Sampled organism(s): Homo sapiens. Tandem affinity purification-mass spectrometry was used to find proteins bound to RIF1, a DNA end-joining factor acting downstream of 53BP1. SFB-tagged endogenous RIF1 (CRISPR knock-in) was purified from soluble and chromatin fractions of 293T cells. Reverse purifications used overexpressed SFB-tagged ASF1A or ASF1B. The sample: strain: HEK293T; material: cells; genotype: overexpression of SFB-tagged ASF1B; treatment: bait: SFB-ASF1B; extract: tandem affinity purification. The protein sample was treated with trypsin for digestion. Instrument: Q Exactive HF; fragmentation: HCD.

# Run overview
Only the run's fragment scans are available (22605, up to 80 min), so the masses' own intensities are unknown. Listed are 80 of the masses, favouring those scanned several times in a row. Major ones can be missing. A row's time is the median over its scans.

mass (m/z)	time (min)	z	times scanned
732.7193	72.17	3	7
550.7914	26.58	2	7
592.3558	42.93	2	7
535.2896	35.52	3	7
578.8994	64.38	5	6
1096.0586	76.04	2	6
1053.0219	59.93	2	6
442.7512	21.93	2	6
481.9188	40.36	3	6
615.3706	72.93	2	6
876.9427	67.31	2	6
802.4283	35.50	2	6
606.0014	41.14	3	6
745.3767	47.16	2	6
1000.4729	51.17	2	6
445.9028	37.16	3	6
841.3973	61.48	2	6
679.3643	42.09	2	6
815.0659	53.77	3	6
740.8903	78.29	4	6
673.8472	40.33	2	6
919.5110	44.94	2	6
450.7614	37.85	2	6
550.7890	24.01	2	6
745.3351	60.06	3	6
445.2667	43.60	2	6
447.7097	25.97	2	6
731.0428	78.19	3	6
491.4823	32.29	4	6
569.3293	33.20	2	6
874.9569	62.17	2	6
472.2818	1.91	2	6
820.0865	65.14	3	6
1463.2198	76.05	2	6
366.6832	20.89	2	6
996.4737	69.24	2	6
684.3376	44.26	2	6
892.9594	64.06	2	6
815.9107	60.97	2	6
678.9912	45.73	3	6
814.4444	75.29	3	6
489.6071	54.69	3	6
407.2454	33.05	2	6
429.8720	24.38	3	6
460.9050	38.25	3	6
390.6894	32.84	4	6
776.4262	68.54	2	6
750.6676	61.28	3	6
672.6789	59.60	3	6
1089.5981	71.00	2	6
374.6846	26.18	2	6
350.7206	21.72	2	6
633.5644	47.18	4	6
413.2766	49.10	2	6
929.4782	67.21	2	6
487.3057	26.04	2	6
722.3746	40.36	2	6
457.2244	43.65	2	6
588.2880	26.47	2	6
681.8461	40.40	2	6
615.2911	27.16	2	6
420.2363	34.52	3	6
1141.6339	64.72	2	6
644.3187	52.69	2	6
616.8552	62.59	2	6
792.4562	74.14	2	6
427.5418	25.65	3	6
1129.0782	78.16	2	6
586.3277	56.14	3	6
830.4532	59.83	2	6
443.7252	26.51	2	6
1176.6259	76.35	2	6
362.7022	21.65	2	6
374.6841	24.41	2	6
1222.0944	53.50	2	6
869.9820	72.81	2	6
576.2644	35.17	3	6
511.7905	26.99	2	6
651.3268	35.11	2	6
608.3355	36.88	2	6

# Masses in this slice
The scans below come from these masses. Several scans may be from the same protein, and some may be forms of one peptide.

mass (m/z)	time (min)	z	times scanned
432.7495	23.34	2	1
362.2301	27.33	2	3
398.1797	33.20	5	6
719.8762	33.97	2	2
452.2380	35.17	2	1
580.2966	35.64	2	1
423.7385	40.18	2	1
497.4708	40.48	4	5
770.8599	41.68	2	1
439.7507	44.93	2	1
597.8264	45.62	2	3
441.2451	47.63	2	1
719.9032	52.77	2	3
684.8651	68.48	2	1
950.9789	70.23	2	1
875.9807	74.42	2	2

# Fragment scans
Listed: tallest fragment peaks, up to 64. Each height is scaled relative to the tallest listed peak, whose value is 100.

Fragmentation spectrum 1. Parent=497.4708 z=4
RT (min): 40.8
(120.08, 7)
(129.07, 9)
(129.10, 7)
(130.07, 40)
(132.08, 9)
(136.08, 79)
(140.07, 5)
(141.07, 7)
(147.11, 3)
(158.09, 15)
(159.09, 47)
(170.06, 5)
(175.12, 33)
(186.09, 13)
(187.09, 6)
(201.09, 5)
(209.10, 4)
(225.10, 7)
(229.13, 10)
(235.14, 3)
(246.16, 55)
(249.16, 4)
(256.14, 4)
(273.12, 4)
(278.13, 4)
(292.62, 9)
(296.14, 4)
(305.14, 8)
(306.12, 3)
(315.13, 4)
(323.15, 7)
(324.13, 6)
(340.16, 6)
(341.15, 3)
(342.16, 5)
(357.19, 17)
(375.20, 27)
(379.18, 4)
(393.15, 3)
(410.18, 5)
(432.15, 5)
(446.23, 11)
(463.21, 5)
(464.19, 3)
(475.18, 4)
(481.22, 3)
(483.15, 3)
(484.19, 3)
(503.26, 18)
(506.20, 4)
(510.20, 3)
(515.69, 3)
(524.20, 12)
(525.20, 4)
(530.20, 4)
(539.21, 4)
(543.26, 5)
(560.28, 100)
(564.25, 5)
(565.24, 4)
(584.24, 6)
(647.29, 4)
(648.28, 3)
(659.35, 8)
Marked peaks: none made
Assignment: unidentified

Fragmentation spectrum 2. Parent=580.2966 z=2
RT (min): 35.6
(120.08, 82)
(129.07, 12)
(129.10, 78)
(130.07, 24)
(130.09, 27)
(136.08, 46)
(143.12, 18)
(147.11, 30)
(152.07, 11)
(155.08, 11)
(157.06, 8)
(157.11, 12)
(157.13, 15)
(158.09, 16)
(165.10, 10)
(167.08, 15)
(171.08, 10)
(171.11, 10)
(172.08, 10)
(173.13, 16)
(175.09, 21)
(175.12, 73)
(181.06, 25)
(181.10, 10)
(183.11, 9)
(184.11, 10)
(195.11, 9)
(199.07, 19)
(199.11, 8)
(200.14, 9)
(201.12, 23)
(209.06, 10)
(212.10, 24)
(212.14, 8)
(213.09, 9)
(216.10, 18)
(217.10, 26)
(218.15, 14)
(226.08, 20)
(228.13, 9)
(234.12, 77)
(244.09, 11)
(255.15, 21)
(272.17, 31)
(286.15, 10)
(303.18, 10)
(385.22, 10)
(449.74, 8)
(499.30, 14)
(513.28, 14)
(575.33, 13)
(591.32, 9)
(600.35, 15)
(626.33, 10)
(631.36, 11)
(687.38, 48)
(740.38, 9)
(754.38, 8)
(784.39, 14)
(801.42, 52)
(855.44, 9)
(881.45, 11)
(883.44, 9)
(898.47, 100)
Marked peaks:
y1	175.12
y2	272.17
y4	499.30
y5	600.35
y6	687.38
y7	801.42
y8	898.47
y8^2	449.74
y1-H2O	157.11
y1-NH3	158.09
y2-NH3	255.15
y7-NH3	784.39
y8-NH3	881.45
a2	234.12
internal-PN-CO	184.11
internal-NL-CO	200.14
internal-PN	212.10
internal-TN	216.10
internal-NL	228.13
imm(F)	120.08
Assignment: NFPNSTNLPR
Match confidence: very high, 99%
Source protein: E3 ubiquitin-protein ligase XIAP (XIAP, P98170)

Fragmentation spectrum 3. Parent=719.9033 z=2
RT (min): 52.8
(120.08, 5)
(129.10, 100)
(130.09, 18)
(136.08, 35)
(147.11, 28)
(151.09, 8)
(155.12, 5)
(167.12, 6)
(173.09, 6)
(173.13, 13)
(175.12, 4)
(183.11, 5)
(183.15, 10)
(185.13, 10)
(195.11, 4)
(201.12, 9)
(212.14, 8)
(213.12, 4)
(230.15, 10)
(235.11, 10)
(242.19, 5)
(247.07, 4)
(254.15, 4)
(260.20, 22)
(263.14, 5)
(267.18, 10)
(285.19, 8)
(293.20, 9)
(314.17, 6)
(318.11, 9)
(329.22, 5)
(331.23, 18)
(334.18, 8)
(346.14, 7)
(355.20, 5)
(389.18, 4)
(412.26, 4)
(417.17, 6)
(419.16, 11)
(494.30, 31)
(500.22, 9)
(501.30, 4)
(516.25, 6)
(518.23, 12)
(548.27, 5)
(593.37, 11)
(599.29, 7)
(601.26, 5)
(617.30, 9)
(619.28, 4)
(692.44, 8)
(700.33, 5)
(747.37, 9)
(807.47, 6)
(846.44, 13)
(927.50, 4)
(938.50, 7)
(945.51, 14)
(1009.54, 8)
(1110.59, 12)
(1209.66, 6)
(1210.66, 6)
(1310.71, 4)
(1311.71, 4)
Marked peaks:
y1	147.11
y2	260.20
y3	331.23
y4	494.30
y5	593.37
y6	692.44
y7	807.47
y8	938.50
y9	1009.54
y10	1110.59
y11	1209.66
y12	1310.71
b2	230.15
b3	329.22
b5	501.30
b7	747.37
b8	846.44
b9	945.51
y1-H2O	129.10
y1-NH3	130.09
y2-H2O	242.19
b2-H2O	212.14
b2-NH3	213.12
b4-H2O	412.26
b9-H2O	927.50
internal-TA	173.09
internal-TV-CO	173.13
internal-TV-H2O	183.11
internal-AL	185.13
internal-TV	201.12
internal-YA	235.11
internal-MD	247.07
internal-VY	263.14
internal-DVV	314.17
internal-AMD	318.11
internal-VYA	334.18
internal-MDV	346.14
internal-TAMD	419.16
imm(Y)	136.08
y11 M+1	1210.66
y12 M+1	1311.71
Assignment: KTVTAMDVVYALK
Match confidence: very high, 99%
Source protein: Histone H4 (H4C1, P62805)

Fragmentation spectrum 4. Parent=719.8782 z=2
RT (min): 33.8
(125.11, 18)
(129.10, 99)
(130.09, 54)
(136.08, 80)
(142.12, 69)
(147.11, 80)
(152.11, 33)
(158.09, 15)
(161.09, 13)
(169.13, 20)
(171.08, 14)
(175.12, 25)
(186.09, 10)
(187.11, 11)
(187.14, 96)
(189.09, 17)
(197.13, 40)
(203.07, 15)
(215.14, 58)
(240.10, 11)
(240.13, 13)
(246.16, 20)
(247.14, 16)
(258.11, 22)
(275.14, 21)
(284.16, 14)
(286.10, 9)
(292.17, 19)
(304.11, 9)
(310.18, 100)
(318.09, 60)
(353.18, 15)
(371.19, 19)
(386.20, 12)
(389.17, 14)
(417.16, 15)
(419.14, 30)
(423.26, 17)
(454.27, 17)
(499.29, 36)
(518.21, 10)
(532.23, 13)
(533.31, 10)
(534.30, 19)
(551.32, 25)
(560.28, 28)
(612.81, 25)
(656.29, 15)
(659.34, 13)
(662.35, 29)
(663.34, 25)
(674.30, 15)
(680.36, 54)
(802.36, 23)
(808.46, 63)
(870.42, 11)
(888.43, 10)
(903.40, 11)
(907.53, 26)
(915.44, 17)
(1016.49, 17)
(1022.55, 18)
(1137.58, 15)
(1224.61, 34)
Marked peaks:
y1	147.11
y2	310.18
y3	423.26
y4	551.32
y5	680.36
y6	808.46
y7	907.53
y8	1022.55
y9	1137.58
y10	1224.61
y10^2	612.81
y11^2	663.34
b2	215.14
b5	532.23
b8	888.43
b9	1016.49
y1-H2O	129.10
y1-NH3	130.09
y2-H2O	292.17
y4-H2O	533.31
y5-H2O	662.35
b2-H2O	197.13
b3-H2O	284.16
b7-H2O^2	371.19
b8-H2O	870.42
a2	187.14
internal-TS-CO	161.09
internal-TS-H2O	171.08
internal-TS	189.09
internal-SD	203.07
internal-EQ-H2O	240.10
internal-EQ	258.11
internal-TSD-H2O	286.10
internal-TSD	304.11
internal-SDD	318.09
internal-KEQ	386.20
internal-TSDD	419.14
internal-KEQI	499.29
imm(Y)	136.08
Assignment: LTSDDVKEQIYK
Match confidence: very high, 99%
Source protein: Small ribosomal subunit protein uS15 (RPS13, P62277)

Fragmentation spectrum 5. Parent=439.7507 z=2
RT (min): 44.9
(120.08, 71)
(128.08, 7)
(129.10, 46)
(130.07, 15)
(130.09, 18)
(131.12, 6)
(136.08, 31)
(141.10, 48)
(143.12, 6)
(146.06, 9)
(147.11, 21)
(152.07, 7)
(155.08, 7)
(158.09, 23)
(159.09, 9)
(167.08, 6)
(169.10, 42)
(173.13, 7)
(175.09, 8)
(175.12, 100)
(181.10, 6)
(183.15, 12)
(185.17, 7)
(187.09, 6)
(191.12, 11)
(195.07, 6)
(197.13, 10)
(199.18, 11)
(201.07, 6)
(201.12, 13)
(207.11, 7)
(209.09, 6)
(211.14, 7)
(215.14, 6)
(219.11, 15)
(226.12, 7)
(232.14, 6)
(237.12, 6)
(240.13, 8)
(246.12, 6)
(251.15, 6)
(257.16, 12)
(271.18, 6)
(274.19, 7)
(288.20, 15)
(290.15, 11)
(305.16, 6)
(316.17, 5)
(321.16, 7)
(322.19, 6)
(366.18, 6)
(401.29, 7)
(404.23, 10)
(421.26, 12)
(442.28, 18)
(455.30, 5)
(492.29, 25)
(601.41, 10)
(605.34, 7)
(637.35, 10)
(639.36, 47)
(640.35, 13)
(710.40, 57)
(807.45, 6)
Marked peaks:
y1	175.12
y2	274.19
y3	421.26
y4	492.29
y5	639.36
y6	710.40
y7	807.45
y7^2	404.23
b2	169.10
b3	240.13
y1-NH3	158.09
y2-NH3	257.16
a2	141.10
internal-AF-CO	191.12
internal-AF	219.11
internal-AFA	290.15
internal-PAF	316.17
imm(F)	120.08
Assignment: APAFAFVR
Match confidence: very high, 99%
Source protein: Up-regulator of cell proliferation (URGCP, Q8TCY9)

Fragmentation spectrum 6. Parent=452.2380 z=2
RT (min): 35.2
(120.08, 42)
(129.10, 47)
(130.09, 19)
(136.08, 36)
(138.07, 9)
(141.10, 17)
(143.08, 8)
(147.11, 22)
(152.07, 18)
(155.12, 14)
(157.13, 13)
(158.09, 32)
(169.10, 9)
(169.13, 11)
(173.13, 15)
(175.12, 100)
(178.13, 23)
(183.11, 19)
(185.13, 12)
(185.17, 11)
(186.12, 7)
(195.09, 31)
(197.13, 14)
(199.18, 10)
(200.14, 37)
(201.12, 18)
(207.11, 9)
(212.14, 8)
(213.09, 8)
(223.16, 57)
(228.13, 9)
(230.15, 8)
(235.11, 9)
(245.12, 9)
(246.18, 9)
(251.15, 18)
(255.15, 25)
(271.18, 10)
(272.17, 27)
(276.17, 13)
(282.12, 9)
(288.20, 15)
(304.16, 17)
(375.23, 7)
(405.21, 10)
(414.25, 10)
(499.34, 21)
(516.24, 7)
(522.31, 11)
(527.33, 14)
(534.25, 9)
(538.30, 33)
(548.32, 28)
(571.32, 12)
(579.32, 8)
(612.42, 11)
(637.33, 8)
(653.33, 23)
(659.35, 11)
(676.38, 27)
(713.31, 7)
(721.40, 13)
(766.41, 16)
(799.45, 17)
Marked peaks:
y1	175.12
y5	653.33
y6	766.41
b2	251.15
y1-NH3	158.09
a2	223.16
imm(Y)	136.08
Assignment: HLSEVYR
Match confidence: low, 55%

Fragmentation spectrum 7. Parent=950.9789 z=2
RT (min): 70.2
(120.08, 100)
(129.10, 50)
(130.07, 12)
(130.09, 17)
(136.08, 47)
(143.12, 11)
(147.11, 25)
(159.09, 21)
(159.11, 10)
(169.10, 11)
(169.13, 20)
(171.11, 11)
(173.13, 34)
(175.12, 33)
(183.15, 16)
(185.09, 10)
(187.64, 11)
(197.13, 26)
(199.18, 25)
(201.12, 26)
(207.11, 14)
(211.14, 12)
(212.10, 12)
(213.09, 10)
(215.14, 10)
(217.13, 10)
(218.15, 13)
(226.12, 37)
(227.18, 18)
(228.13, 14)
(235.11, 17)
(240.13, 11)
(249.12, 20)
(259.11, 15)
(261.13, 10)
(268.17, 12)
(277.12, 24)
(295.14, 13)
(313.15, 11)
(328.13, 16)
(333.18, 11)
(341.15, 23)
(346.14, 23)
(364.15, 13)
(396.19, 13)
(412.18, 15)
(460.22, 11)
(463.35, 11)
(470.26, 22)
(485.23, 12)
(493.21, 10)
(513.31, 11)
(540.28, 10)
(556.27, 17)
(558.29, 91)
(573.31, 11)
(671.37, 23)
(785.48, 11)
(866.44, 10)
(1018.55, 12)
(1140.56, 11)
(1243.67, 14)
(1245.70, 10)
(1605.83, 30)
Marked peaks:
y1	147.11
y2	218.15
y3	333.18
y5	558.29
y6	671.37
y9	1018.55
y11	1243.67
b2	277.12
b3	364.15
y1-H2O	129.10
y1-NH3	130.09
y2-NH3	201.12
y5-H2O	540.28
b2-H2O	259.11
b3-H2O	346.14
b4-H2O	493.21
a2	249.12
internal-PQS-H2O	295.14
internal-PQS	313.15
internal-PQD	341.15
internal-PQDA	412.18
internal-FPQS	460.22
internal-PQSFI	573.31
imm(F)	120.08
Assignment: EFSFFPQSFILPQDAK
Match confidence: very high, 99%
Source protein: Tubulin monoglutamylase TTLL4 (TTLL4, Q14679)

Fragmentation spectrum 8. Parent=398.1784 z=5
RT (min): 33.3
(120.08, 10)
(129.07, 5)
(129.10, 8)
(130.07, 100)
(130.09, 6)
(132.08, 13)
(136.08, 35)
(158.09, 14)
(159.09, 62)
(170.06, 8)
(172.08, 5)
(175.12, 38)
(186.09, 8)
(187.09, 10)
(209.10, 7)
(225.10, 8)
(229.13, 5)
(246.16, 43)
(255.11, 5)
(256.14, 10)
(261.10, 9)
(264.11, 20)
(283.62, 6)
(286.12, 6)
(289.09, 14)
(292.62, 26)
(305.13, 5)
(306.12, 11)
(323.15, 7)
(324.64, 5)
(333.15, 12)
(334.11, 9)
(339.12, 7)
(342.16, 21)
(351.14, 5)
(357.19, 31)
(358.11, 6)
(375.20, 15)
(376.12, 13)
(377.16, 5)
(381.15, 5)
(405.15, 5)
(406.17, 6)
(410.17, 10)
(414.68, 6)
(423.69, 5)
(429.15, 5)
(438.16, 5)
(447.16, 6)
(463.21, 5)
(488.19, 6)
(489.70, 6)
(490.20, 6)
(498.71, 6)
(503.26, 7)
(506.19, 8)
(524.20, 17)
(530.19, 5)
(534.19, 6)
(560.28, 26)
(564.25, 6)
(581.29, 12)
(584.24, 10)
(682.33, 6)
Marked peaks:
y1	175.12
y2	246.16
y5^2	264.11
y6	584.24
y6^2	292.62
y8^2	423.69
b2	186.09
b3	323.15
b7^2	342.16
y2-NH3	229.13
y3-H2O	381.15
y5-H2O^2	255.11
y6-H2O^2	283.62
y8-H2O^2	414.68
b3-H2O	305.13
b3-NH3	306.12
b5-H2O	463.21
b6-H2O	564.25
b7-H2O^2	333.15
b10-NH3^2	498.71
a2	158.09
internal-GA	129.07
internal-AH	209.10
internal-HS	225.10
imm(Y)	136.08
imm(W)	159.09
Assignment: NAHSATTWSGQYVGGAEAR with an aluminium ion in place of three protons (+23.958 Da); the site is not settled
Match confidence: low, 40%
Source protein: Streptavidin (P22629, Streptomyces avidinii), a common contaminant, if the peptide is right

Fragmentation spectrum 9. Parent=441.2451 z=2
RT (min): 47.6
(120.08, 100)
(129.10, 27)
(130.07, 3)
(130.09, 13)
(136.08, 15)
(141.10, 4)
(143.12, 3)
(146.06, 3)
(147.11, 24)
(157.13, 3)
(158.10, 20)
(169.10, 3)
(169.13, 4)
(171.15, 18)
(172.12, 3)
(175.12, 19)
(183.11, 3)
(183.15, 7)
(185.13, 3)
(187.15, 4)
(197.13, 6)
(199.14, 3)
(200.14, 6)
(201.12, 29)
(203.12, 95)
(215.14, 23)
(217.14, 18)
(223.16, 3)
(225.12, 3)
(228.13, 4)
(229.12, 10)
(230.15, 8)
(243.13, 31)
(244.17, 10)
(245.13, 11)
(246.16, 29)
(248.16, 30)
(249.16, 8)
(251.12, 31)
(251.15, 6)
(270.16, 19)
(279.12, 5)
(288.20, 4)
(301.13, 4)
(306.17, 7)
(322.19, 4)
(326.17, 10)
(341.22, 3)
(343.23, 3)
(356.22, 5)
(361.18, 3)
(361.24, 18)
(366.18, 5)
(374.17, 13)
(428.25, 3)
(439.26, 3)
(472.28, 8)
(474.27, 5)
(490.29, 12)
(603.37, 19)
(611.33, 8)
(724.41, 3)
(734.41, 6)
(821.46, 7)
Marked peaks:
y1	147.11
y2	248.16
y3	361.24
y4	490.29
y5	603.37
y6	734.41
b2	279.12
y1-H2O	129.10
y1-NH3	130.09
y2-H2O	230.15
y3-H2O	343.23
y4-H2O	472.28
a2	251.12
internal-IEL	356.22
internal-MIE	374.17
imm(F)	120.08
Assignment: FMIELTK
Match confidence: very high, 99%
Source protein: Zinc finger MYM-type protein 4 (ZMYM4, Q5VZL5)

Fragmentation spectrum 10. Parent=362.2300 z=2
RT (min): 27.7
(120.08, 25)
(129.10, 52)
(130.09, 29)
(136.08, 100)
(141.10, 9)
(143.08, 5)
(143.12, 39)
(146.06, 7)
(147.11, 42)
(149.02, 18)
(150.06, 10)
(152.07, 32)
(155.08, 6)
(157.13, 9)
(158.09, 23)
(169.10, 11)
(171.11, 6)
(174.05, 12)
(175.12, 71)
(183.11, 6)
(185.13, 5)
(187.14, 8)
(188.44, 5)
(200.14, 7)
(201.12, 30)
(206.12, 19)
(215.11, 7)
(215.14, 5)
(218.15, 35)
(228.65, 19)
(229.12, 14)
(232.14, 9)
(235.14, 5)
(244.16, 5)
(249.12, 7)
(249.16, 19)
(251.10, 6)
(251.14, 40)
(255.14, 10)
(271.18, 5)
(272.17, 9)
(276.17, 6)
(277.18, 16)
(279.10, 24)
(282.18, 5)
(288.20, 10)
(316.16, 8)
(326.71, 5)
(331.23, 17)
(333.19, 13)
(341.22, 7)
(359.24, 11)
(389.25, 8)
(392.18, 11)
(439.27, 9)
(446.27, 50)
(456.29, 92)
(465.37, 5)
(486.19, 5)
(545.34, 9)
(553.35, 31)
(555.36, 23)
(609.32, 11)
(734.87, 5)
Marked peaks: none made
Assignment: no peptide assigned

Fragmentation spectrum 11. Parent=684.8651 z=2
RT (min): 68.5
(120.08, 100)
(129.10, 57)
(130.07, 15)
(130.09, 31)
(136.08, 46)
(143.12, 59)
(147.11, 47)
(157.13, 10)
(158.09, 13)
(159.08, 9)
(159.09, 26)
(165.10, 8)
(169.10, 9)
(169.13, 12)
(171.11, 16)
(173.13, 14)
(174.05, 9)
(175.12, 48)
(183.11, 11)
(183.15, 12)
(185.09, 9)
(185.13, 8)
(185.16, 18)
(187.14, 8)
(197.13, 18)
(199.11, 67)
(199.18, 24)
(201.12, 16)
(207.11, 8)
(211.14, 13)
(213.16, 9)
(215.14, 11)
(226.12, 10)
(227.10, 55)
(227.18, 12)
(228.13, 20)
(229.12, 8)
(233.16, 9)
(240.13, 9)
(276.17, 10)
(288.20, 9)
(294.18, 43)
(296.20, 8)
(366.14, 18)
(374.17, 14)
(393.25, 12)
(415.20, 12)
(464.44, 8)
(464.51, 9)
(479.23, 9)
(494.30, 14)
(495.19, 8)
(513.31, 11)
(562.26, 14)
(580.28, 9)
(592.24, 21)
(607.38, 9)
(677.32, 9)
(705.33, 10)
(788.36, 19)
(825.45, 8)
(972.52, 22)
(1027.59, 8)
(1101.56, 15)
Marked peaks:
y1	147.11
y2	294.18
y3	393.25
y4	494.30
y5	607.38
y6	825.45
y7	972.52
y8	1101.56
b2	171.11
y1-H2O	129.10
y1-NH3	130.09
y2-H2O	276.17
a2	143.12
internal-PEF	374.17
internal-FW(diox)L	479.23
internal-EFW(diox)	495.19
internal-FW(diox)LT	580.28
internal-PEFW(diox)	592.24
internal-PEFW(diox)L	705.33
imm(F)	120.08
imm(W)	159.09
Assignment: GIPEFW(diox)LTVFK
Match confidence: high, 90%
Source protein: Nucleosome assembly protein 1-like 1 (NAP1L1, P55209)

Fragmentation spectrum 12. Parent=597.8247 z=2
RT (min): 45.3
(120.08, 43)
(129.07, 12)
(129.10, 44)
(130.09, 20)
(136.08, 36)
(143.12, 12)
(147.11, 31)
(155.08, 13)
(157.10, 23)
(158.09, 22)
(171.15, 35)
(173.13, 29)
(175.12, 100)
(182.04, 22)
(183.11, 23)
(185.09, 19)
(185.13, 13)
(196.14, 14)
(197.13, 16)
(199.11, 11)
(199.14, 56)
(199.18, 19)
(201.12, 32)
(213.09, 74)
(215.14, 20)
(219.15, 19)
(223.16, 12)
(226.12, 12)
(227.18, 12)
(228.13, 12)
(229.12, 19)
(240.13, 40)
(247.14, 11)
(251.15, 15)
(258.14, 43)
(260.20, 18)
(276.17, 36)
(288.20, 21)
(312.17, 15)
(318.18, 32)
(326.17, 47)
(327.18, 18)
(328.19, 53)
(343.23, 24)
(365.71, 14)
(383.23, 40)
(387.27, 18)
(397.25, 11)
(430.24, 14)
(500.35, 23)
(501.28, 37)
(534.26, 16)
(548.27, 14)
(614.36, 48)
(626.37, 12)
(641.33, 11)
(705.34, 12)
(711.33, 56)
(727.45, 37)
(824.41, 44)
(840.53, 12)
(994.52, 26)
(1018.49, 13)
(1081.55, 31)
Marked peaks:
y1	175.12
y2	276.17
y4	548.27
y5	711.33
y6	824.41
y8	994.52
y9	1081.55
b2	201.12
b3	258.14
y1-NH3	158.09
b2-H2O	183.11
b3-H2O	240.13
a2	173.13
imm(Y)	136.08
Assignment: ISGLIYE(me)ETR
Match confidence: low, 45%
Other contenders: ISGLIYEE(me)TR (low, 45%)
Same sequence; the site is what is uncertain.
Source protein: Histone H4 (H4C1, P62805)

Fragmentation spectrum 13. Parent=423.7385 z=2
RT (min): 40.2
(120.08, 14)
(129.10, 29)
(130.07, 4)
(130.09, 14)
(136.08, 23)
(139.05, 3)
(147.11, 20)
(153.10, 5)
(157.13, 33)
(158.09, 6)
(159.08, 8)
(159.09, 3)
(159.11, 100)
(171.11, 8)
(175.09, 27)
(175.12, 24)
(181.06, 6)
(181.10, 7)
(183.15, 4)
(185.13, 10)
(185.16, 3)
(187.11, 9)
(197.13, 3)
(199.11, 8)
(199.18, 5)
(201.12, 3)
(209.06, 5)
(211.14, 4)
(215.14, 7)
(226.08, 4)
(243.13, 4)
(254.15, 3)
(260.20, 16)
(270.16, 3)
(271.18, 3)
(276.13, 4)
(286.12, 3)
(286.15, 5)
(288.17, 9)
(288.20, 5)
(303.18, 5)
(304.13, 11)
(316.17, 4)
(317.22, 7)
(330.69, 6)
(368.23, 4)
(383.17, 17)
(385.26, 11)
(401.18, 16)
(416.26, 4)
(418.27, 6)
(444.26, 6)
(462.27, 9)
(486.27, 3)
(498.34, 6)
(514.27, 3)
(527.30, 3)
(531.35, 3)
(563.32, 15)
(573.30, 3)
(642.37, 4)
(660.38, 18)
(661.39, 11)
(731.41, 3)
Marked peaks:
y1	147.11
y2	260.20
y3	462.27
y4	563.32
y5	660.38
y5^2	330.69
b2	187.11
y1-H2O	129.10
y1-NH3	130.09
y3-H2O	444.26
a2	159.11
internal-PTW(ox)-H2O	383.17
internal-PTW(ox)	401.18
internal-PTW(ox)L	514.27
imm(W)	159.09
Assignment: SVPTW(ox)LK
Match confidence: high, 90%
Source protein: Small ribosomal subunit protein uS15 (RPS13, P62277)

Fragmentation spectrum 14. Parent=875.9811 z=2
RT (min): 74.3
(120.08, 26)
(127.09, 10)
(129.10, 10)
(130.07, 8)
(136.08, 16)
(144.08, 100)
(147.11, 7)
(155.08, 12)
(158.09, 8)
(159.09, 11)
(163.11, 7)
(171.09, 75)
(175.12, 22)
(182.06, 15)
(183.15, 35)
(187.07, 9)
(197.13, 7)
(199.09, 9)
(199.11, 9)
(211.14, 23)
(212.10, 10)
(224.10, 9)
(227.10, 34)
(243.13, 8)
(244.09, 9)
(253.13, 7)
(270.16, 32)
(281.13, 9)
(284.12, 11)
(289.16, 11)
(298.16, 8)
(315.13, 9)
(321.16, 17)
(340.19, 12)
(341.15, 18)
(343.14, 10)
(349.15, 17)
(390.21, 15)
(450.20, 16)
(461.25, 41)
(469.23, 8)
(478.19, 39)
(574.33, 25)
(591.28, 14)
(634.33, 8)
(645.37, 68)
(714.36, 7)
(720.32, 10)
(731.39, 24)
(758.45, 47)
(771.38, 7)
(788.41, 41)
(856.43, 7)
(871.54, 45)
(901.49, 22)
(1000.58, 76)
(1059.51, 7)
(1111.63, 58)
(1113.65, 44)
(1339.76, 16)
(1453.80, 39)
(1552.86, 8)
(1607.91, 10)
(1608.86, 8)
Marked peaks: none made
Assignment: not identified

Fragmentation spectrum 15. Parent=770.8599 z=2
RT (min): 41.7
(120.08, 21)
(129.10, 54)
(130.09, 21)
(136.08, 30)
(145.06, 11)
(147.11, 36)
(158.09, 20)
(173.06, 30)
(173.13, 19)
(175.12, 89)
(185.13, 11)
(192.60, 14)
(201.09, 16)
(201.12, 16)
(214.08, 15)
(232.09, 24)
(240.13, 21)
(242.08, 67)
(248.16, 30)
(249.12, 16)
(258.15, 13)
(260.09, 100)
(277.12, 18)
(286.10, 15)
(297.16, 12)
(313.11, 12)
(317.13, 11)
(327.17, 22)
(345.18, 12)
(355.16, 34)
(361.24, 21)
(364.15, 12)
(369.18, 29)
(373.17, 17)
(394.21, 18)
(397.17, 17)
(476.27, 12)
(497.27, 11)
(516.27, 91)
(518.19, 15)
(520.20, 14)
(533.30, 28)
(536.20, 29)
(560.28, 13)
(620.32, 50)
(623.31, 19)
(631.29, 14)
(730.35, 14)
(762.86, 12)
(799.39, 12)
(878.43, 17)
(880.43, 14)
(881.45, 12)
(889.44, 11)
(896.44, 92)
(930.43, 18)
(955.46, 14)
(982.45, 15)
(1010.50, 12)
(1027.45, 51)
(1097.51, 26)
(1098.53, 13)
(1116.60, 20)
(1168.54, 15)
Marked peaks:
y1	147.11
y2	248.16
y3	361.24
y4	476.27
y5	533.30
y6	620.32
y8	896.44
y10	1097.51
y11	1168.54
b2	173.06
b3	260.09
b4	373.17
y1-H2O	129.10
y1-NH3	130.09
y5-NH3	516.27
y8-H2O	878.43
b3-H2O	242.08
b4-H2O	355.16
a2	145.06
a3	232.09
a4	345.18
internal-SL-CO	173.13
internal-LA	185.13
internal-SL	201.12
internal-GSL-H2O	240.13
internal-P(ox)Y-CO	249.12
internal-GSL	258.15
internal-P(ox)Y	277.12
internal-P(ox)YS	364.15
internal-P(ox)YSGD	536.20
imm(Y)	136.08
Assignment: DGSLASNP(ox)YSGDLTK
Match confidence: moderate, 65%
Source protein: Ubiquitin-associated protein 2-like (UBAP2L, Q14157), if the peptide is right

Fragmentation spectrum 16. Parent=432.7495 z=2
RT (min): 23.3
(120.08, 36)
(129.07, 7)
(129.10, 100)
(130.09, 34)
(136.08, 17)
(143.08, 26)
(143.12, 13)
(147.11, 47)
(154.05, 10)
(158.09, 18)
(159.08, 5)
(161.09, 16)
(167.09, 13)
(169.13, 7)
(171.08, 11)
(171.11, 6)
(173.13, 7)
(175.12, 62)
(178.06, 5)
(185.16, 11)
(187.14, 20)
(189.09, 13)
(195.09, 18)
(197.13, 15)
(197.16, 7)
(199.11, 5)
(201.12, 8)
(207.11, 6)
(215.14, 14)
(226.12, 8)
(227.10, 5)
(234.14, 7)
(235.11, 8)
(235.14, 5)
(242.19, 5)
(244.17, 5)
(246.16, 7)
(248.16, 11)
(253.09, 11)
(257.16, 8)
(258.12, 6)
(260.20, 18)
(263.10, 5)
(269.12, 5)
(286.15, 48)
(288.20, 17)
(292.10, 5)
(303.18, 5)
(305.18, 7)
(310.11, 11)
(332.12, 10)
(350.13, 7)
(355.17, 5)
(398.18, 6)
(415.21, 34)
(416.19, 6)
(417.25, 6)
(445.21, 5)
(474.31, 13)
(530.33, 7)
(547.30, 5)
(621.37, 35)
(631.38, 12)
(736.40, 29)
Marked peaks:
y1	175.12
y4	474.31
y5	621.37
y6	736.40
y1-NH3	158.09
y2-NH3	257.16
b2-H2O	226.12
b2-NH3	227.10
internal-DFS-H2O	332.12
internal-DFS	350.13
imm(F)	120.08
Assignment: KDFSLVR
Match confidence: very high, 99%
Source protein: Zinc finger MYM-type protein 4 (ZMYM4, Q5VZL5)

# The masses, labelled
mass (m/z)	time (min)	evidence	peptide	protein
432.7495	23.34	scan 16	KDFSLVR	ZMYM4
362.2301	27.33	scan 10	unknown	-
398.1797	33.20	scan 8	NAHSATTWSGQYVGGAEAR + an aluminium ion in place of three protons (+23.958 Da) (site open) (only a guess)	Streptavidin (P22629) of Streptomyces avidinii, a contaminant, if the peptide is right
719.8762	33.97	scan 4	LTSDDVKEQIYK	RPS13
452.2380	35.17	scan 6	HLSEVYR (uncertain)	-
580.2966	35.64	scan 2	NFPNSTNLPR	XIAP
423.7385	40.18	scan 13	SVPTW(ox)LK	RPS13
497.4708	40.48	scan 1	unknown	-
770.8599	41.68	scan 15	DGSLASNP(ox)YSGDLTK (uncertain)	UBAP2L, if the peptide is right
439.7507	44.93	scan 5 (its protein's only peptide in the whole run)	APAFAFVR	URGCP (rests on one peptide)
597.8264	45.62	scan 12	ISGLIYE(me)ETR (site uncertain)	H4C1
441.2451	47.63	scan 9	FMIELTK	ZMYM4
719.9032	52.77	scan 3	KTVTAMDVVYALK	H4C1
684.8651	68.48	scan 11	GIPEFW(diox)LTVFK	NAP1L1
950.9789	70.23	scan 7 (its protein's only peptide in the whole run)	EFSFFPQSFILPQDAK	TTLL4 (rests on one peptide)
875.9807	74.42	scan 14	unknown	-

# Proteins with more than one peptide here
- Scans 3 and 12: 2 peptides of Histone H4 (H4C1, P62805). These scans cover residues 47-56 and 80-92 of its 103 residues.
- Scans 4 and 13: 2 peptides of Small ribosomal subunit protein uS15 (RPS13, P62277). These scans cover residues 21-39 of its 151 residues.
- Scans 9 and 16: 2 peptides of Zinc finger MYM-type protein 4 (ZMYM4, Q5VZL5). These scans cover residues 153-159 and 1335-1341 of its 1548 residues.